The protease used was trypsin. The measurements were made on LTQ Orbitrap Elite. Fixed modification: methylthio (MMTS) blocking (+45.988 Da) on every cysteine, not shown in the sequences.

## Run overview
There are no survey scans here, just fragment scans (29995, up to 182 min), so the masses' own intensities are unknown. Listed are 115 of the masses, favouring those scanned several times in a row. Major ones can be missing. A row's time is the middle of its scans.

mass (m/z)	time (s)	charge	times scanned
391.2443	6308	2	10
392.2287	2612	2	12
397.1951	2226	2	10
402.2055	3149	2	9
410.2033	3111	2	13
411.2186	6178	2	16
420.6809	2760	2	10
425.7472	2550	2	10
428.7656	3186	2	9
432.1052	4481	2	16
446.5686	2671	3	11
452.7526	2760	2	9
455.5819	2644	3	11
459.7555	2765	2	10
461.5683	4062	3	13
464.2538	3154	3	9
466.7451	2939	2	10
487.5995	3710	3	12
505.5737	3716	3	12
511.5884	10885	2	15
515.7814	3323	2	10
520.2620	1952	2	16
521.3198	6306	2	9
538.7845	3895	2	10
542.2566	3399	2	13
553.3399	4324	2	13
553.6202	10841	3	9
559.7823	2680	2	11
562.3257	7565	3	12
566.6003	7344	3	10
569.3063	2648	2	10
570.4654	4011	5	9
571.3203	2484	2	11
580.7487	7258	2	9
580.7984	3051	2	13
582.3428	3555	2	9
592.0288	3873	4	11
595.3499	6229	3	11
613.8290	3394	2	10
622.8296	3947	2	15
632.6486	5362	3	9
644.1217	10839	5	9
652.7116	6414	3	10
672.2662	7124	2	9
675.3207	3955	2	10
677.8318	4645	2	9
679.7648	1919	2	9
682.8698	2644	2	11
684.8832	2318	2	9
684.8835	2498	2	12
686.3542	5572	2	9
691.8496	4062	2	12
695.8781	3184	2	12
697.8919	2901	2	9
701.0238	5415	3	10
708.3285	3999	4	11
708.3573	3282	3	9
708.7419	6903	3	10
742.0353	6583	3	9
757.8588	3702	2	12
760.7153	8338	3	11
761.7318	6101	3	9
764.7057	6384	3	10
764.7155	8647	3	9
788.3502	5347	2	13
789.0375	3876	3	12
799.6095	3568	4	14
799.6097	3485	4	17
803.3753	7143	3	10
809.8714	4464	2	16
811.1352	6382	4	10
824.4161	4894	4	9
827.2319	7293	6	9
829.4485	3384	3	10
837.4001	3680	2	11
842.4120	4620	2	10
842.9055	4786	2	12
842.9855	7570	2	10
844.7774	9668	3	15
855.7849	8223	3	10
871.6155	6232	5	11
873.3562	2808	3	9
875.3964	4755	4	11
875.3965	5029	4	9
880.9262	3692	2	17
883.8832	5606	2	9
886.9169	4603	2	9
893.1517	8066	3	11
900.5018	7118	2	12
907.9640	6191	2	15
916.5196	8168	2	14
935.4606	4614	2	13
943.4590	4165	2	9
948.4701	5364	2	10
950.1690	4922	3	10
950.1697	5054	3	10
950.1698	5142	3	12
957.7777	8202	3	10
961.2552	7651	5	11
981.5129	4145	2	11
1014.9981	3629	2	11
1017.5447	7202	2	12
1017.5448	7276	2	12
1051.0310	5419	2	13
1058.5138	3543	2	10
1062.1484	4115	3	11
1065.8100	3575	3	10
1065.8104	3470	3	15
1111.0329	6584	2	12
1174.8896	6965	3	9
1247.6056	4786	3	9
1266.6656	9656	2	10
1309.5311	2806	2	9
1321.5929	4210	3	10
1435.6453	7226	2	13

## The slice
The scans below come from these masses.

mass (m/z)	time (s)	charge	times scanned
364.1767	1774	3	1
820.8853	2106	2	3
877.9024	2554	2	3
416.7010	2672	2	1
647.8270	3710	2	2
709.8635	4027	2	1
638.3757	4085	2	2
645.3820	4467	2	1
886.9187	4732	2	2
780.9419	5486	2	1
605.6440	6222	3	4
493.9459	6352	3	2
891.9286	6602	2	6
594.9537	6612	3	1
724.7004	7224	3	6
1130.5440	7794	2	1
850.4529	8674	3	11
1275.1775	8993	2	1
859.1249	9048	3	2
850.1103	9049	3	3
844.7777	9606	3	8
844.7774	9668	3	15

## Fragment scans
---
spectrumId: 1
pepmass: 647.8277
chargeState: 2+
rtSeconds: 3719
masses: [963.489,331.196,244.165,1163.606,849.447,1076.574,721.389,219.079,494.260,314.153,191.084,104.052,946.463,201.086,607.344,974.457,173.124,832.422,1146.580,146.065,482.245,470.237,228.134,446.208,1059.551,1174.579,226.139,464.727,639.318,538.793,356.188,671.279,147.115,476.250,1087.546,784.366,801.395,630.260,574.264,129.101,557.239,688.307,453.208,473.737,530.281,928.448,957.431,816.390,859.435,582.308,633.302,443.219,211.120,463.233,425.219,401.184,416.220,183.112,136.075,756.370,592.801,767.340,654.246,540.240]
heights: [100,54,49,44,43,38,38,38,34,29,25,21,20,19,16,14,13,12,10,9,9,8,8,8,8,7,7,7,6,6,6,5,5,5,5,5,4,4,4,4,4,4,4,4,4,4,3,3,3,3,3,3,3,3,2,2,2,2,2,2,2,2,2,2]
Possible peptides:
  MSLNQNIYSPK, probability 0.99
Fragment assignments: 147.115: y1 +K; 244.165: y2 +P; 331.196: y3 +S; 494.260: y4 +Y; 607.344: y5 +I; 721.389: y6 +N; 849.447: y7 +Q; 963.489: y8 +N; 482.245: y8^2; 1076.574: y9 +L; 538.793: y9^2; 1163.606: y10 +S; 582.308: y10^2; 219.079: b2 +MS; 446.208: b4 +LN; 574.264: b5 +Q; 688.307: b6 +N; 801.395: b7 +I; 129.101: y1-18; 476.250: y4-18; 832.422: y7-17; 416.220: y7-18^2; 473.737: y8-17^2; 1059.551: y9-17; 530.281: y9-17^2; 1146.580: y10-17; 314.153: b3-18; 557.239: b5-17; 671.279: b6-17; 784.366: b7-17; 191.084: a2; 639.318: parent-17^2; 228.134: internal LN; 470.237: internal LNQN; 104.052: imm M; 136.075: imm Y

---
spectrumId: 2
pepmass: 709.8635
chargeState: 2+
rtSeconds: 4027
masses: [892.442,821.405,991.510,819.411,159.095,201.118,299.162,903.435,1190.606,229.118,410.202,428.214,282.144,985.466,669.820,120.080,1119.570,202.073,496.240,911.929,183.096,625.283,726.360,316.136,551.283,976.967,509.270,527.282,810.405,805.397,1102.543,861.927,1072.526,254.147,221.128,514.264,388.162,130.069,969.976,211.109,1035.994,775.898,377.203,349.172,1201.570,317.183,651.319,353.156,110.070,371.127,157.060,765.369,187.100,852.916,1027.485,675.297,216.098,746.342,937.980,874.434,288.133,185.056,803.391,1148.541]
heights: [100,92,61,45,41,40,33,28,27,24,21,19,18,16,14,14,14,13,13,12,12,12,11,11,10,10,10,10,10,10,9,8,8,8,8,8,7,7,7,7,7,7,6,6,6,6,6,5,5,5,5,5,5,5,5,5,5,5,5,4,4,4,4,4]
Possible peptides: no reliable match

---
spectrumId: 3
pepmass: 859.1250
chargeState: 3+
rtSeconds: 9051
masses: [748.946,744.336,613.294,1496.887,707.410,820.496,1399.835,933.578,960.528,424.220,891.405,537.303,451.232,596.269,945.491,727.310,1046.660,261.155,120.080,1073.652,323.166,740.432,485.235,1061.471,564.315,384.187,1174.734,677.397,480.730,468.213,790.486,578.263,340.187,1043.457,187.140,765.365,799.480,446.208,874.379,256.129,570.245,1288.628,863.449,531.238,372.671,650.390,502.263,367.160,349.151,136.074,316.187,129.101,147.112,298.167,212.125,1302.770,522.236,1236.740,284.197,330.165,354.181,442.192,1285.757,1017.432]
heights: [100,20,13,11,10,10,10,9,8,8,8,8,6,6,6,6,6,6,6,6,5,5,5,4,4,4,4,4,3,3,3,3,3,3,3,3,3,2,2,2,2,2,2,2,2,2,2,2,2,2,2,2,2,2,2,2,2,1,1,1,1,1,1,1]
Possible peptides:
  (+26)-QTQTQMFSTPPQQLILGIIYNK, probability 0.85
Fragment assignments: 147.112: y1 +K; 261.155: y2 +N; 424.220: y3 +Y; 537.303: y4 +I; 650.390: y5 +I; 707.410: y6 +G; 820.496: y7 +L; 933.578: y8 +I; 1046.660: y9 +L; 1174.734: y10 +Q; 1302.770: y11 +Q; 1399.835: y12 +P; 1496.887: y13 +P; 748.946: y13^2; 799.480: y14^2 +T; 256.129: b2 +(+26)-QT; 384.187: b3 +Q; 485.235: b4 +T; 613.294: b5 +Q; 744.336: b6 +M; 891.405: b7 +F; 129.101: y1-18; 1285.757: y11-17; 740.432: y13-17^2; 367.160: b3-17; 468.213: b4-17; 596.269: b5-17; 727.310: b6-17; 874.379: b7-17; 1061.471: b9-18; 284.197: internal ILG; 354.181: internal PQQ; 451.232: internal PPQQ; 564.315: internal PPQQL; 677.397: internal PPQQLI; 120.080: imm F; 136.074: imm Y

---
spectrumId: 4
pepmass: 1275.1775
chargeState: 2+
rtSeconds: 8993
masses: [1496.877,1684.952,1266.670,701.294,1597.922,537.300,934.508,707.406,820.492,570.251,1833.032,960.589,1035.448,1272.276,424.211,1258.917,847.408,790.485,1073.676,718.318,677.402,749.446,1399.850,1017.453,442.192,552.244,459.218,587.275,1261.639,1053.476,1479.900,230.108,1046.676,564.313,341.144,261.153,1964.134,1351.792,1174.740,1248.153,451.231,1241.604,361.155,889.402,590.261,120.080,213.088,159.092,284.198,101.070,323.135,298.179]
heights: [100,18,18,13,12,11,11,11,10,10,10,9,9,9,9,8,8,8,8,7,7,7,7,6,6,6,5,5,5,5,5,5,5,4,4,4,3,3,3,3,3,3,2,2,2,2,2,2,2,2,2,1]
Relative to scan 3, the neutral mass is about 26.01 Da lighter. Shared peaks include scan 3's y2, y3, y4, y6, y7 and y13. Moved by the same mass: that scan's b4 to 459.218, b5 to 587.275, b6 to 718.318.
Possible peptides:
  QTQTQMFSTPPQQLILGIIYNK, probability 0.99
Fragment assignments: 261.153: y2 +NK; 424.211: y3 +Y; 537.300: y4 +I; 707.406: y6 +GI; 820.492: y7 +L; 1496.877: y13; 1597.922: y14 +T; 1684.952: y15 +S; 459.218: b4; 587.275: b5 +Q; 718.318: b6 +M; 1053.476: b9 +FST; 213.088: b2-17; 341.144: b3-17; 442.192: b4-17; 570.251: b5-17; 701.294: b6-17; 1035.448: b9-18; 101.070: a1; 1266.670: parent-17^2; 284.198: internal ILG; 361.155: internal TQM; 451.231: internal PPQQ; 564.313: internal PPQQL; 120.080: imm F

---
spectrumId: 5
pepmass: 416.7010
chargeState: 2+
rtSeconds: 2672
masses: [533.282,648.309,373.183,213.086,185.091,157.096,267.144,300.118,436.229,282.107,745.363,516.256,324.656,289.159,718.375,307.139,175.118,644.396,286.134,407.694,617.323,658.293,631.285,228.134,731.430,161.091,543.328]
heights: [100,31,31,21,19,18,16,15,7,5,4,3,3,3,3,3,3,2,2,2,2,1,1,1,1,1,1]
Possible peptides:
  SPDVMQR, probability 0.90
Fragment assignments: 175.118: y1 +R; 533.282: y4 +VMQ; 267.144: y4^2; 648.309: y5 +D; 324.656: y5^2; 745.363: y6 +P; 373.183: y6^2; 185.091: b2 +SP; 300.118: b3 +D; 658.293: b6 +VMQ; 516.256: y4-17; 631.285: y5-17; 282.107: b3-18; 157.096: a2; 407.694: parent-18^2; 213.086: internal PD

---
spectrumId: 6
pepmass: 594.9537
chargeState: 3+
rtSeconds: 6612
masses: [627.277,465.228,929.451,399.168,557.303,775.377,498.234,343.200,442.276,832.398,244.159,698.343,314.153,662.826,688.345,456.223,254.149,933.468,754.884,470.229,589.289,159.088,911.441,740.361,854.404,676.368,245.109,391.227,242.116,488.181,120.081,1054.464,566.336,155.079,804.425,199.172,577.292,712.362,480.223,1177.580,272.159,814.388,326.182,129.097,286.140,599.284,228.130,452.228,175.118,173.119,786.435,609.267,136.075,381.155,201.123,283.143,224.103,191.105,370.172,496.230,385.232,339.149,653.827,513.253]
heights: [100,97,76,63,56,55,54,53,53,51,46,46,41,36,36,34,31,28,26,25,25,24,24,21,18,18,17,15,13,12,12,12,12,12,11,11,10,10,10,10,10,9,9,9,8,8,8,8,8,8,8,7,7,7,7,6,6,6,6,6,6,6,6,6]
Possible peptides:
  (+26)-EWGVEINPGSMDVPAR, probability 0.85
Fragment assignments: 175.118: y1 +R; 442.276: y4 +VPA; 557.303: y5 +D; 688.345: y6 +M; 775.377: y7 +S; 832.398: y8 +G; 929.451: y9 +P; 465.228: y9^2; 399.168: b3 +(+26)-EWG; 498.234: b4 +V; 627.277: b5 +E; 740.361: b6 +I; 854.404: b7 +N; 326.182: y3-17; 911.441: y9-18; 456.223: y9-18^2; 381.155: b3-18; 480.223: b4-18; 609.267: b5-18; 314.153: a2; 599.284: a5; 712.362: a6; 286.140: internal GVE; 488.181: internal PGSMD

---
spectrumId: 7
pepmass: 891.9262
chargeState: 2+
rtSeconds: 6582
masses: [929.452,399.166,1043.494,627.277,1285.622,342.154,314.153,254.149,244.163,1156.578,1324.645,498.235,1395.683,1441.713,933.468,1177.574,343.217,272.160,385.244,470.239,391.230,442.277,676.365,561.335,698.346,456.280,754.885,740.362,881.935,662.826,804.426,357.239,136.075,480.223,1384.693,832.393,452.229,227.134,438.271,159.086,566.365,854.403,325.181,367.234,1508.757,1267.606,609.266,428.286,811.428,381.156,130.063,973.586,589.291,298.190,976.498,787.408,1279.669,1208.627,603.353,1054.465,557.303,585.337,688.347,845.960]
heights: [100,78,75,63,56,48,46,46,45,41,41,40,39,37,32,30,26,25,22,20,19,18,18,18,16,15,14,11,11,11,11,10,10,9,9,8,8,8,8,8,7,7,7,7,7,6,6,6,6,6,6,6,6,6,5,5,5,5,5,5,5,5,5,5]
Same neutral mass as scan 6, in a different charge state. Shared peaks include scan 6's b5, b6, b7, y4, y5, y6, y8 and y9.
Possible peptides:
  (+26)-EWGVEINPGSMDVPAR, probability 0.90
Fragment assignments: 442.277: y4; 557.303: y5 +D; 688.347: y6 +M; 832.393: y8 +GS; 929.452: y9 +P; 1043.494: y10 +N; 1156.578: y11 +I; 1285.622: y12 +E; 1384.693: y13 +V; 1441.713: y14 +G; 399.166: b3 +(+26)-EWG; 498.235: b4 +V; 627.277: b5 +E; 740.362: b6 +I; 854.403: b7 +N; 1267.606: y12-18; 381.156: b3-18; 480.223: b4-18; 609.266: b5-18; 314.153: a2; 470.239: a4

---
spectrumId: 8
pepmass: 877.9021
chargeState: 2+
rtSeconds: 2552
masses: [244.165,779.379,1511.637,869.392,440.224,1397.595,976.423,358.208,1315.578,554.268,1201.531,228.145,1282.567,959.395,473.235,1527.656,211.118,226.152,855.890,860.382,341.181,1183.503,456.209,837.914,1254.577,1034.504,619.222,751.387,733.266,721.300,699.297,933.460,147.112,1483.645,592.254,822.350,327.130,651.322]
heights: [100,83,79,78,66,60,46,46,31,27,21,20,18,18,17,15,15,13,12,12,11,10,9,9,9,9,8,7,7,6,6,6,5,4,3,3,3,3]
Possible peptides:
  ARPDNPQPGTCVDNPK, probability 0.99
Fragment assignments: 147.112: y1 +K; 244.165: y2 +P; 358.208: y3 +N; 473.235: y4 +D; 721.300: y6 +CV; 822.350: y7 +T; 976.423: y9 +PG; 1201.531: y11 +PQ; 1315.578: y12 +N; 1527.656: y14 +PD; 228.145: b2 +AR; 440.224: b4 +PD; 554.268: b5 +N; 651.322: b6 +P; 779.379: b7 +Q; 933.460: b9 +PG; 1034.504: b10 +T; 1183.503: b11 +C; 592.254: b11^2; 1282.567: b12 +V; 1397.595: b13 +D; 699.297: b13^2; 1511.637: b14 +N; 341.181: y3-17; 456.209: y4-17; 959.395: y9-17; 211.118: b2-17; 751.387: a7; 1254.577: a12; 1483.645: a14; 869.392: parent-17^2; 327.130: internal PDN; 619.222: internal PGTCVD

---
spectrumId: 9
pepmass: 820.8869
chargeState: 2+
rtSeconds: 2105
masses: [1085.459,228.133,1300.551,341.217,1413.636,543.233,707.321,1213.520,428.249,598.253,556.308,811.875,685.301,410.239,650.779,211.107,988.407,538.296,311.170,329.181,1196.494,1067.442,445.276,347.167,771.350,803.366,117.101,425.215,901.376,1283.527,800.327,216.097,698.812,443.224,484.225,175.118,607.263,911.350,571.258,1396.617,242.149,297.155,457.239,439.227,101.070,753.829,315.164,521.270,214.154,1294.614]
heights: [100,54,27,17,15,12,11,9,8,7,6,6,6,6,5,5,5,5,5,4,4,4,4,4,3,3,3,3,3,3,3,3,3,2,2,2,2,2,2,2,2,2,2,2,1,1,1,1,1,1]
Possible peptides:
  VQISQPSTDNSHGDR, probability 0.99
Fragment assignments: 175.118: y1 +R; 347.167: y3 +GD; 484.225: y4 +H; 571.258: y5 +S; 685.301: y6 +N; 800.327: y7 +D; 901.376: y8 +T; 988.407: y9 +S; 1085.459: y10 +P; 543.233: y10^2; 1213.520: y11 +Q; 607.263: y11^2; 1300.551: y12 +S; 650.779: y12^2; 1413.636: y13 +I; 707.321: y13^2; 771.350: y14^2 +Q; 228.133: b2 +VQ; 341.217: b3 +I; 428.249: b4 +S; 556.308: b5 +Q; 1067.442: y10-18; 1196.494: y11-17; 598.253: y11-18^2; 1283.527: y12-17; 1396.617: y13-17; 698.812: y13-17^2; 211.107: b2-17; 410.239: b4-18; 538.296: b5-18; 811.875: parent-18^2; 214.154: internal QI-28; 216.097: internal SQ; 242.149: internal QI; 311.170: internal QIS-18; 329.181: internal QIS; 457.239: internal QISQ; 101.070: imm Q

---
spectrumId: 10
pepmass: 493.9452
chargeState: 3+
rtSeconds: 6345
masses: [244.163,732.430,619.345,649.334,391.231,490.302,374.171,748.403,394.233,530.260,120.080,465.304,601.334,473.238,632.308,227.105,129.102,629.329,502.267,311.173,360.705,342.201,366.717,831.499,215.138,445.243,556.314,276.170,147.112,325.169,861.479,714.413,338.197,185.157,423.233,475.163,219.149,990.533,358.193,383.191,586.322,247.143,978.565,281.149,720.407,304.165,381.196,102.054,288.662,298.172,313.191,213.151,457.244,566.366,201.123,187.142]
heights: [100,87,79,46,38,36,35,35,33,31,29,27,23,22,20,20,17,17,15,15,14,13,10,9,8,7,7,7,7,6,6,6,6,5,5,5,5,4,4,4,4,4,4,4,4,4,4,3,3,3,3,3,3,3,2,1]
Possible peptides:
  FKPEFVLEVFPK, probability 0.99
Fragment assignments: 147.112: y1 +K; 244.163: y2 +P; 391.231: y3 +F; 490.302: y4 +V; 619.345: y5 +E; 732.430: y6 +L; 366.717: y6^2; 831.499: y7 +V; 978.565: y8 +F; 276.170: b2 +FK; 502.267: b4 +PE; 649.334: b5 +F; 325.169: b5^2; 748.403: b6 +V; 861.479: b7 +L; 990.533: b8 +E; 129.102: y1-18; 601.334: y5-18; 714.413: y6-18; 632.308: b5-17; 720.407: a6; 219.149: internal FV-28; 247.143: internal FV; 342.201: internal VLE; 374.171: internal PEF; 473.238: internal PEFV; 586.322: internal PEFVL; 102.054: imm E; 120.080: imm F

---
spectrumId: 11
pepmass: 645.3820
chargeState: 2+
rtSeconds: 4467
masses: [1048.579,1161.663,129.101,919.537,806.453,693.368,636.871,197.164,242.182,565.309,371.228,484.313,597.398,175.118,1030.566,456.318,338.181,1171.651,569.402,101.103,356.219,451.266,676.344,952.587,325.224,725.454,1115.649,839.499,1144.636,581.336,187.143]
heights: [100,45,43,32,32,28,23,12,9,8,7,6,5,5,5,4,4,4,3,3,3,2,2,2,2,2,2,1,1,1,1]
Possible peptides: not identified

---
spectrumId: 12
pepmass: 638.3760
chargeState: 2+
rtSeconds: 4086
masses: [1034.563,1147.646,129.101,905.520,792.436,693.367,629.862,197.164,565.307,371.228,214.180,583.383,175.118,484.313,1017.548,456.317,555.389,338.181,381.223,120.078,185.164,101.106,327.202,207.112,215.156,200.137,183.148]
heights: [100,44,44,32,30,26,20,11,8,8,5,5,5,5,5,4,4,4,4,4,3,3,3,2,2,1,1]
Possible peptides:
  KIELVQNLYR, probability 0.99
Fragment assignments: 175.118: y1 +R; 338.181: y2 +Y; 565.307: y4 +NL; 693.367: y5 +Q; 792.436: y6 +V; 905.520: y7 +L; 1034.563: y8 +E; 1147.646: y9 +I; 371.228: b3 +KIE; 484.313: b4 +L; 583.383: b5 +V; 101.106: a1; 456.317: a4; 555.389: a5; 629.862: parent-17^2

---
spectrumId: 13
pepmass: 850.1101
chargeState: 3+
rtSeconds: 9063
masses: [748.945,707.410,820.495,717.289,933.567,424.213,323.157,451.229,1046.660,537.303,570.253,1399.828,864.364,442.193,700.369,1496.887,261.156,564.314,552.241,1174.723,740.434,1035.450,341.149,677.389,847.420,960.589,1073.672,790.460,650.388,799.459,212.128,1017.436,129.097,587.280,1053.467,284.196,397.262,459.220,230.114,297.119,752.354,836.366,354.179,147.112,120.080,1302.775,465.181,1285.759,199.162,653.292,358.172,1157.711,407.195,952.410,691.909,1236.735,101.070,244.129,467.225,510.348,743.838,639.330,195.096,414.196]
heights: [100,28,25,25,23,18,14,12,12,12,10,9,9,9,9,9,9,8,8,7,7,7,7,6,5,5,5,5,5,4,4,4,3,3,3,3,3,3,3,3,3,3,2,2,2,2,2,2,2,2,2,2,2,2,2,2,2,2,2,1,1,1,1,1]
Against scan 4, this peptide measures about 1.03 Da lighter. Shared peaks include scan 4's y2, y3, y4, y6, y7 and y13. Moved by the same mass: that scan's b6 to 717.289.
Possible peptides:
  (pyro)-QTQTQM(ox)FSTPPQQLILGIIYNK, probability 0.99
Fragment assignments: 147.112: y1 +K; 261.156: y2 +N; 424.213: y3 +Y; 537.303: y4 +I; 650.388: y5 +I; 707.410: y6 +G; 820.495: y7 +L; 933.567: y8 +I; 1046.660: y9 +L; 1174.723: y10 +Q; 1302.775: y11 +Q; 1399.828: y12 +P; 1496.887: y13 +P; 748.945: y13^2; 799.459: y14^2 +T; 341.149: b3 +(pyro)-QTQ; 442.193: b4 +T; 570.253: b5 +Q; 717.289: b6 +M(ox); 864.364: b7 +F; 244.129: y2-17; 407.195: y3-17; 1157.711: y10-17; 1285.759: y11-17; 691.909: y12-17^2; 740.434: y13-17^2; 790.460: y14-18^2; 552.241: b5-18; 653.292: b6-64; 414.196: a4; 836.366: a7; 230.114: internal TQ; 284.196: internal ILG; 354.179: internal PQQ; 358.172: internal QTQ; 451.229: internal PPQQ; 459.220: internal TQTQ; 564.314: internal PPQQL; 101.070: imm Q; 120.080: imm F

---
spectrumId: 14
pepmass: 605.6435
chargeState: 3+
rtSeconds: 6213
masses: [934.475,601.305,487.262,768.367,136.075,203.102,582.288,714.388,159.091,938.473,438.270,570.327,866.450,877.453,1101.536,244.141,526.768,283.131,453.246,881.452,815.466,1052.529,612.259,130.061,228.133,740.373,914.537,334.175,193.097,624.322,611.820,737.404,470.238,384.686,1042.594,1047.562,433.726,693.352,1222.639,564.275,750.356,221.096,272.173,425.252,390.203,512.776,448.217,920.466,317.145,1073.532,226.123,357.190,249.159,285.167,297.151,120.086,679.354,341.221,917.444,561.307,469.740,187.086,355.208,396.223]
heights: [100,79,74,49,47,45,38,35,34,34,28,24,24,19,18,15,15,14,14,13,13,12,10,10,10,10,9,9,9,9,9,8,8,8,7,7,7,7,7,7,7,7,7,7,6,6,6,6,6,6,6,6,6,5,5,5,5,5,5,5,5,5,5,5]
Possible peptides:
  QRPGQGLEWIGYINPS, probability 0.99
Fragment assignments: 203.102: y2 +PS; 317.145: y3 +N; 285.167: b2 +QR; 624.322: b6; 737.404: b7 +L; 866.450: b8 +E; 433.726: b8^2; 1052.529: b9 +W; 526.768: b9^2; 1222.639: b11 +IG; 611.820: b11^2; 693.352: b12^2 +Y; 334.175: internal IGY; 357.190: internal WIG; 448.217: internal GYIN; 453.246: internal PGQGL; 582.288: internal PGQGLE; 136.075: imm Y; 159.091: imm W

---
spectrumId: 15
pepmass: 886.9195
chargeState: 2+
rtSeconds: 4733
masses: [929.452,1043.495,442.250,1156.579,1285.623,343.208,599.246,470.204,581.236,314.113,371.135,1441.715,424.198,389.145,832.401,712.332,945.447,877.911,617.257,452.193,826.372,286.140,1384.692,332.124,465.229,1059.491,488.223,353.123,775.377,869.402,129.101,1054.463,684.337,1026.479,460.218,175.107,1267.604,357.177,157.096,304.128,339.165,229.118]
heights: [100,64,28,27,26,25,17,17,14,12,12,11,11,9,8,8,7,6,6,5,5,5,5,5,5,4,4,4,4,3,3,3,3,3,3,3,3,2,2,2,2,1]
Compared with scan 7, this peptide measures about 10.01 Da lighter. Recurring here: scan 7's y8, y9, y10, y11, y12, y13 and y14. Moved by the same mass: that scan's b3 to 389.145, b5 to 617.257.
Possible peptides:
  EW(ox)GVEINPGSMDVPAR, probability 0.75
Fragment assignments: 343.208: y3 +PAR; 775.377: y7; 832.401: y8 +G; 929.452: y9 +P; 465.229: y9^2; 1043.495: y10 +N; 1156.579: y11 +I; 1285.623: y12 +E; 1384.692: y13 +V; 1441.715: y14 +G; 332.124: b2 +EW(ox); 389.145: b3 +G; 617.257: b5 +VE; 1026.479: y10-17; 1267.604: y12-18; 684.337: y13-17^2; 314.113: b2-18; 371.135: b3-18; 470.204: b4-18; 599.246: b5-18; 712.332: b6-18; 826.372: b7-18; 304.128: a2; 877.911: parent-18^2; 129.101: internal GV-28; 157.096: internal GV; 229.118: internal VE; 286.140: internal GVE; 339.165: internal EIN-18; 357.177: internal EIN

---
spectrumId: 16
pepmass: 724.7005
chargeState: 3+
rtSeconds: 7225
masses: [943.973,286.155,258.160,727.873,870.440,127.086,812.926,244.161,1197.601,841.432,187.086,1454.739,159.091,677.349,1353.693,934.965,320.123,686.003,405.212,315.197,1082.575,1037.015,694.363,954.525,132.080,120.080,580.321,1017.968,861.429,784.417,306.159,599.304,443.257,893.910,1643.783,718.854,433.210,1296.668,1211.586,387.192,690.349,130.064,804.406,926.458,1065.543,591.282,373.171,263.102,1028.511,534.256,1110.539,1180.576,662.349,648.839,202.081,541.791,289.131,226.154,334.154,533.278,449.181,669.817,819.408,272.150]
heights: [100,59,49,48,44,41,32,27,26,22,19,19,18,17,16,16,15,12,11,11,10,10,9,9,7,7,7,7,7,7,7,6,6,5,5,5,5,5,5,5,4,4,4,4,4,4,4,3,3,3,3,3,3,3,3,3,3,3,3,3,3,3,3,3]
Possible peptides:
  VWFDGITGVDQIFNHQAPK, probability 0.99
Fragment assignments: 443.257: y4; 580.321: y5 +H; 694.363: y6 +N; 841.432: y7 +F; 1082.575: y9 +QI; 541.791: y9^2; 1197.601: y10 +D; 599.304: y10^2; 1296.668: y11 +V; 648.839: y11^2; 1353.693: y12 +G; 677.349: y12^2; 1454.739: y13 +T; 727.873: y13^2; 784.417: y14^2 +I; 812.926: y15^2 +G; 870.440: y16^2 +D; 943.973: y17^2 +F; 1037.015: y18^2 +W; 286.155: b2 +VW; 819.408: b7; 226.154: y2-18; 1065.543: y9-17; 533.278: y9-17^2; 1180.576: y10-17; 804.406: y15-17^2; 861.429: y16-18^2; 934.965: y17-18^2; 258.160: a2; 263.102: internal FD; 306.159: internal WF-28; 320.123: internal FDG; 334.154: internal WF; 373.171: internal TGVD; 433.210: internal FDGI; 449.181: internal WFD; 120.080: imm F; 159.091: imm W

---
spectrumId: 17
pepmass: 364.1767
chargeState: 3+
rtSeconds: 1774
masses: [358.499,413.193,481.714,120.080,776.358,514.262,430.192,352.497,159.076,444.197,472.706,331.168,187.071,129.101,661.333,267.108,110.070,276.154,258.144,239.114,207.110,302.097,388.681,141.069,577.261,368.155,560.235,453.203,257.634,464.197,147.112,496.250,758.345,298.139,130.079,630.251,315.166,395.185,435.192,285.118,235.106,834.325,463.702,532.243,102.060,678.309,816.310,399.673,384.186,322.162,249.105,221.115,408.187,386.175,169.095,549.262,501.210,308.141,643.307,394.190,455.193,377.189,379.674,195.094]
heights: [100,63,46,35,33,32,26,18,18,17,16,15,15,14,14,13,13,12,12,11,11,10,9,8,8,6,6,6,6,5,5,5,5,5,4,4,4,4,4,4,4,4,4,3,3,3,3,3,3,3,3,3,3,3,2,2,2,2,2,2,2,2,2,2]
Possible peptides:
  KGEDFTHEK, probability 0.99
Fragment assignments: 147.112: y1 +K; 276.154: y2 +E; 207.110: y3^2 +H; 514.262: y4 +T; 257.634: y4^2; 661.333: y5 +F; 331.168: y5^2; 776.358: y6 +D; 388.681: y6^2; 453.203: y7^2 +E; 481.714: y8^2 +G; 315.166: b3 +KGE; 430.192: b4 +D; 577.261: b5 +F; 678.309: b6 +T; 408.187: b7^2 +H; 472.706: b8^2 +E; 129.101: y1-18; 258.144: y2-18; 496.250: y4-18; 322.162: y5-18^2; 758.345: y6-18; 379.674: y6-18^2; 444.197: y7-18^2; 169.095: b2-17; 298.139: b3-17; 560.235: b5-17; 399.673: b7-17^2; 463.702: b8-18^2; 464.197: b8-17^2; 549.262: a5; 358.499: parent-17^3; 159.076: internal GE-28; 187.071: internal GE; 239.114: internal TH; 267.108: internal HE; 302.097: internal GED; 368.155: internal THE; 501.210: internal DFTH; 110.070: imm H; 120.080: imm F

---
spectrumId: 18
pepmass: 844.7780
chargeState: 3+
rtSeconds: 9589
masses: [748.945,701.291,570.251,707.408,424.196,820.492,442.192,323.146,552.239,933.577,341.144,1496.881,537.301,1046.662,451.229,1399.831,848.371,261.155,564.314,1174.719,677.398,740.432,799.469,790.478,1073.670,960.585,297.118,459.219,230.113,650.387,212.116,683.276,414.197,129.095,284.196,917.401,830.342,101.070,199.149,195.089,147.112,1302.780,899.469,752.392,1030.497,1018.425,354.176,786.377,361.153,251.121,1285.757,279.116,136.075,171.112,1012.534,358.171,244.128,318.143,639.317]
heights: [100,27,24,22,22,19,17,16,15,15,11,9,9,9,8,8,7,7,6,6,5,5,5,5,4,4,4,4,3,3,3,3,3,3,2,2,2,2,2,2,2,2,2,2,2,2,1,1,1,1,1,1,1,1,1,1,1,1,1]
Compared with scan 13, the neutral mass is about 16.00 Da lighter. The peaks in common include that scan's y8, y9, y10, y11, y12, y13, y13^2 and y14^2. Moved by the same mass: scan 13's b6 to 701.291.
Possible peptides:
  (pyro)-QTQTQMFSTPPQQLILGIIYNK, probability 0.99
Fragment assignments: 147.112: y1 +K; 261.155: y2 +N; 537.301: y4 +IY; 650.387: y5 +I; 707.408: y6 +G; 820.492: y7 +L; 933.577: y8 +I; 1046.662: y9 +L; 1174.719: y10 +Q; 1302.780: y11 +Q; 1399.831: y12 +P; 1496.881: y13 +P; 748.945: y13^2; 799.469: y14^2 +T; 341.144: b3 +(pyro)-QTQ; 442.192: b4 +T; 570.251: b5 +Q; 701.291: b6 +M; 244.128: y2-17; 1285.757: y11-17; 740.432: y13-17^2; 552.239: b5-18; 683.276: b6-18; 830.342: b7-18; 1018.425: b9-18; 414.197: a4; 171.112: internal LG; 230.113: internal TQ; 251.121: internal MF-28; 279.116: internal MF; 284.196: internal ILG; 354.176: internal PQQ; 358.171: internal QTQ; 361.153: internal TQM; 451.229: internal PPQQ; 459.219: internal TQTQ; 564.314: internal PPQQL; 677.398: internal PPQQLI; 101.070: imm Q; 136.075: imm Y

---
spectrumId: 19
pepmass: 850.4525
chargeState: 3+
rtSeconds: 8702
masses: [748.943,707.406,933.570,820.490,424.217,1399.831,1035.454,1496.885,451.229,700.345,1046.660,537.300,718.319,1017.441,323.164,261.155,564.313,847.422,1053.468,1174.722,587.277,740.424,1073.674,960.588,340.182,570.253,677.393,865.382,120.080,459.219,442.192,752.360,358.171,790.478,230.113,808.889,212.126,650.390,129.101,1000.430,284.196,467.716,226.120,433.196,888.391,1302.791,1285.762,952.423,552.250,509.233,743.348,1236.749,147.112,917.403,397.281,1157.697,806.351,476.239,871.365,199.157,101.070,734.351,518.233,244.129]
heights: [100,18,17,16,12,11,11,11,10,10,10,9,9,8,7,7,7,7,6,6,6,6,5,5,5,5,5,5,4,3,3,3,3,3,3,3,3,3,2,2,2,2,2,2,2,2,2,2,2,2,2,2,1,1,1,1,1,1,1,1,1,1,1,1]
Same neutral mass as scan 4, at another charge, but 5 min earlier. Recurring here: scan 4's b6, b9, y2, y3, y4, y6, y7 and y13.
Possible peptides:
  QTQTQMFSTPPQQLILGIIYNK, probability 0.99
Fragment assignments: 147.112: y1 +K; 261.155: y2 +N; 424.217: y3 +Y; 537.300: y4 +I; 650.390: y5 +I; 707.406: y6 +G; 820.490: y7 +L; 933.570: y8 +I; 1046.660: y9 +L; 1174.722: y10 +Q; 1302.791: y11 +Q; 1399.831: y12 +P; 1496.885: y13 +P; 748.943: y13^2; 230.113: b2 +QT; 358.171: b3 +Q; 459.219: b4 +T; 587.277: b5 +Q; 718.319: b6 +M; 865.382: b7 +F; 952.423: b8 +S; 1053.468: b9 +T; 129.101: y1-18; 244.129: y2-17; 1157.697: y10-17; 1285.762: y11-17; 740.424: y13-17^2; 442.192: b4-17; 570.253: b5-17; 1035.454: b9-18; 101.070: a1; 226.120: internal PQ; 284.196: internal ILG; 397.281: internal LILG; 451.229: internal PPQQ; 564.313: internal PPQQL; 677.393: internal PPQQLI; 120.080: imm F

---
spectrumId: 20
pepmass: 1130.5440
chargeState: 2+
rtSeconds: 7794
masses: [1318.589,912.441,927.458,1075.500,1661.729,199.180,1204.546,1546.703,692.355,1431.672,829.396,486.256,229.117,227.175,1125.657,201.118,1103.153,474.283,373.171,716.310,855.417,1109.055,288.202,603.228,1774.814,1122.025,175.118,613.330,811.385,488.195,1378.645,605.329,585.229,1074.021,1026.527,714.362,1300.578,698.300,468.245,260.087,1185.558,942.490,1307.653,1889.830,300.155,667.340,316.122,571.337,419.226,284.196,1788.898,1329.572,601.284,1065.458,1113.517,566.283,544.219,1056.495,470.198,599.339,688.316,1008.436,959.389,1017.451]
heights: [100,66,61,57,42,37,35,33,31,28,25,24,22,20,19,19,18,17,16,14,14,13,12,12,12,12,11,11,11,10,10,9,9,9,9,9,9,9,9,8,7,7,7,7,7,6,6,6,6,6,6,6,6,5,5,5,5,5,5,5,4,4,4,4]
Possible peptides:
  LIGSDLDDINEYGYSMWLR, probability 0.90
Fragment assignments: 175.118: y1 +R; 288.202: y2 +L; 474.283: y3 +W; 605.329: y4 +M; 692.355: y5 +S; 855.417: y6 +Y; 912.441: y7 +G; 1075.500: y8 +Y; 1204.546: y9 +E; 1318.589: y10 +N; 1431.672: y11 +I; 1546.703: y12 +D; 1661.729: y13 +D; 1774.814: y14 +L; 1889.830: y15 +D; 1017.451: y17^2 +GS; 227.175: b2 +LI; 284.196: b3 +G; 486.256: b5 +SD; 599.339: b6 +L; 714.362: b7 +D; 829.396: b8 +D; 942.490: b9 +I; 1185.558: b11 +NE; 1300.578: y10-18; 1008.436: y17-18^2; 468.245: b5-18; 811.385: b8-18; 199.180: a2; 1122.025: parent-17^2; 229.117: internal DL; 260.087: internal GSD; 373.171: internal IGSD

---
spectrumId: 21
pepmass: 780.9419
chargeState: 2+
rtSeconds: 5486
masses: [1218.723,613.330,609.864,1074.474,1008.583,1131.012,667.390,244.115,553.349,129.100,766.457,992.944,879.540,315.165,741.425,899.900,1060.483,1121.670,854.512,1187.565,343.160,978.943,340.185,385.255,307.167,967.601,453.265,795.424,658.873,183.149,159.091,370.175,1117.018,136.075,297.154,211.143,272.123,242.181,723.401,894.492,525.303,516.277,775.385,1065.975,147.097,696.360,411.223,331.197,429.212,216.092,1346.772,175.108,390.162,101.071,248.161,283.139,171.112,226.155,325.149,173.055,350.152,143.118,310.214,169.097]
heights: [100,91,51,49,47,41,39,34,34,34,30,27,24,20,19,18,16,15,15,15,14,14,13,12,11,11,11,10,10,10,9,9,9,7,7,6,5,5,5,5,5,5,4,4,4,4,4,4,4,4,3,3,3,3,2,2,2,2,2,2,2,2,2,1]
Possible peptides:
  VN(deam)GAPIELVNPAPLR, probability 0.99
Fragment assignments: 385.255: y3 +PLR; 553.349: y5 +PA; 667.390: y6 +N; 766.457: y7 +V; 879.540: y8 +L; 1008.583: y9 +E; 1121.670: y10 +I; 1218.723: y11 +P; 609.864: y11^2; 1346.772: y13 +GA; 272.123: b3 +VN(deam)G; 343.160: b4 +A; 795.424: b8; 894.492: b9 +V; 325.149: b4-18; 315.165: a4; 169.097: internal AP; 173.055: internal N(deam)G; 183.149: internal PI-28; 211.143: internal PI; 283.139: internal NPA; 340.185: internal PIE; 411.223: internal APIE

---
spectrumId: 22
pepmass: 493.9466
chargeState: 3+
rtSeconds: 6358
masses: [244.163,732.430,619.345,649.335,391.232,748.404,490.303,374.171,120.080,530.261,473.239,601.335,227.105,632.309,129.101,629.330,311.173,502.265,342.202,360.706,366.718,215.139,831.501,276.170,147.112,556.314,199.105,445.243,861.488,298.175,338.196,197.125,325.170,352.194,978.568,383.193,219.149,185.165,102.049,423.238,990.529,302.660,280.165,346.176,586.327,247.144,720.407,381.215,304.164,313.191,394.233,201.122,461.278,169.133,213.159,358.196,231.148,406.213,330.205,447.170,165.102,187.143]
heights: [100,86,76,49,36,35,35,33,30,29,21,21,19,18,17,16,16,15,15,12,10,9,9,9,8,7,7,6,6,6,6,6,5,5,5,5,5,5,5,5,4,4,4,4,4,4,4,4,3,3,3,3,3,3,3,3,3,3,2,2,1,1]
Same precursor as scan 10 and at about the same time. Recurring here: that scan's y2, y3, y4, y5, y6, y6^2, y7 and y8.
Possible peptides:
  FKPEFVLEVFPK, probability 0.99
Fragment assignments: 147.112: y1 +K; 244.163: y2 +P; 391.232: y3 +F; 490.303: y4 +V; 619.345: y5 +E; 732.430: y6 +L; 366.718: y6^2; 831.501: y7 +V; 978.568: y8 +F; 276.170: b2 +FK; 502.265: b4 +PE; 649.335: b5 +F; 325.170: b5^2; 748.404: b6 +V; 861.488: b7 +L; 990.529: b8 +E; 129.101: y1-18; 601.335: y5-18; 632.309: b5-17; 720.407: a6; 185.165: internal VL-28; 213.159: internal VL; 219.149: internal FV-28; 247.144: internal FV; 342.202: internal VLE; 374.171: internal PEF; 473.239: internal PEFV; 586.327: internal PEFVL; 120.080: imm F

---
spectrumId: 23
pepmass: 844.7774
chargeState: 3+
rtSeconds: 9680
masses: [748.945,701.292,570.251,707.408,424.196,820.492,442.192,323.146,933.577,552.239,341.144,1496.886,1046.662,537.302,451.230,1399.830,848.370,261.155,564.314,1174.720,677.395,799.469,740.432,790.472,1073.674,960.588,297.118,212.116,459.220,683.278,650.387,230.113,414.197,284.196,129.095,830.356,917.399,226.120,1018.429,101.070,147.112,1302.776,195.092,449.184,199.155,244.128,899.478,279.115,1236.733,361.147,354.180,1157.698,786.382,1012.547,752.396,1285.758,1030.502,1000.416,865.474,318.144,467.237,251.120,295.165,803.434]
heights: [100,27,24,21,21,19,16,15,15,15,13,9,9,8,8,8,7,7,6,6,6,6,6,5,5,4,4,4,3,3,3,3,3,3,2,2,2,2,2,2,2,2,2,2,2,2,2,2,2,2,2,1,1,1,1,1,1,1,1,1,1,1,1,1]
The same precursor as scan 18, but 2 min later. Recurring here: that scan's y8, y9, y10, y11, y12, y13, y13^2 and y14^2.
Possible peptides:
  (pyro)-QTQTQMFSTPPQQLILGIIYNK, probability 0.99
Fragment assignments: 147.112: y1 +K; 261.155: y2 +N; 537.302: y4 +IY; 650.387: y5 +I; 707.408: y6 +G; 820.492: y7 +L; 933.577: y8 +I; 1046.662: y9 +L; 1174.720: y10 +Q; 1302.776: y11 +Q; 1399.830: y12 +P; 1496.886: y13 +P; 748.945: y13^2; 799.469: y14^2 +T; 341.144: b3 +(pyro)-QTQ; 442.192: b4 +T; 570.251: b5 +Q; 701.292: b6 +M; 244.128: y2-17; 1157.698: y10-17; 1285.758: y11-17; 740.432: y13-17^2; 552.239: b5-18; 683.278: b6-18; 830.356: b7-18; 1018.429: b9-18; 414.197: a4; 226.120: internal PQ; 230.113: internal TQ; 251.120: internal MF-28; 279.115: internal MF; 284.196: internal ILG; 451.230: internal PPQQ; 459.220: internal TQTQ; 564.314: internal PPQQL; 677.395: internal PPQQLI; 101.070: imm Q

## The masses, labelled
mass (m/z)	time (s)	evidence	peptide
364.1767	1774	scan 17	KGEDFTHEK
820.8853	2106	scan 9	VQISQPSTDNSHGDR
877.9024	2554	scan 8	ARPDNPQPGTCVDNPK
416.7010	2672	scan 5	SPDVMQR
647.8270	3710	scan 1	MSLNQNIYSPK
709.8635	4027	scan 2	unlabelled
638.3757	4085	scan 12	KIELVQNLYR
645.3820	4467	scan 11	unlabelled
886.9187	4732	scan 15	EW(ox)GVEINPGSMDVPAR (uncertain)
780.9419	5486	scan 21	VN(deam)GAPIELVNPAPLR
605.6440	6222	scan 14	QRPGQGLEWIGYINPS
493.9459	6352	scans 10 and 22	FKPEFVLEVFPK
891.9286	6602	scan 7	(+26)-EWGVEINPGSMDVPAR
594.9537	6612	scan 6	(+26)-EWGVEINPGSMDVPAR
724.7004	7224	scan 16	VWFDGITGVDQIFNHQAPK
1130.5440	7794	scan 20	LIGSDLDDINEYGYSMWLR
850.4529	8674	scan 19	QTQTQMFSTPPQQLILGIIYNK
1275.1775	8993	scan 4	QTQTQMFSTPPQQLILGIIYNK
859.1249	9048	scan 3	(+26)-QTQTQMFSTPPQQLILGIIYNK
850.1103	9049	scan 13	(pyro)-QTQTQM(ox)FSTPPQQLILGIIYNK
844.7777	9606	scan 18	(pyro)-QTQTQMFSTPPQQLILGIIYNK
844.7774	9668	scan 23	(pyro)-QTQTQMFSTPPQQLILGIIYNK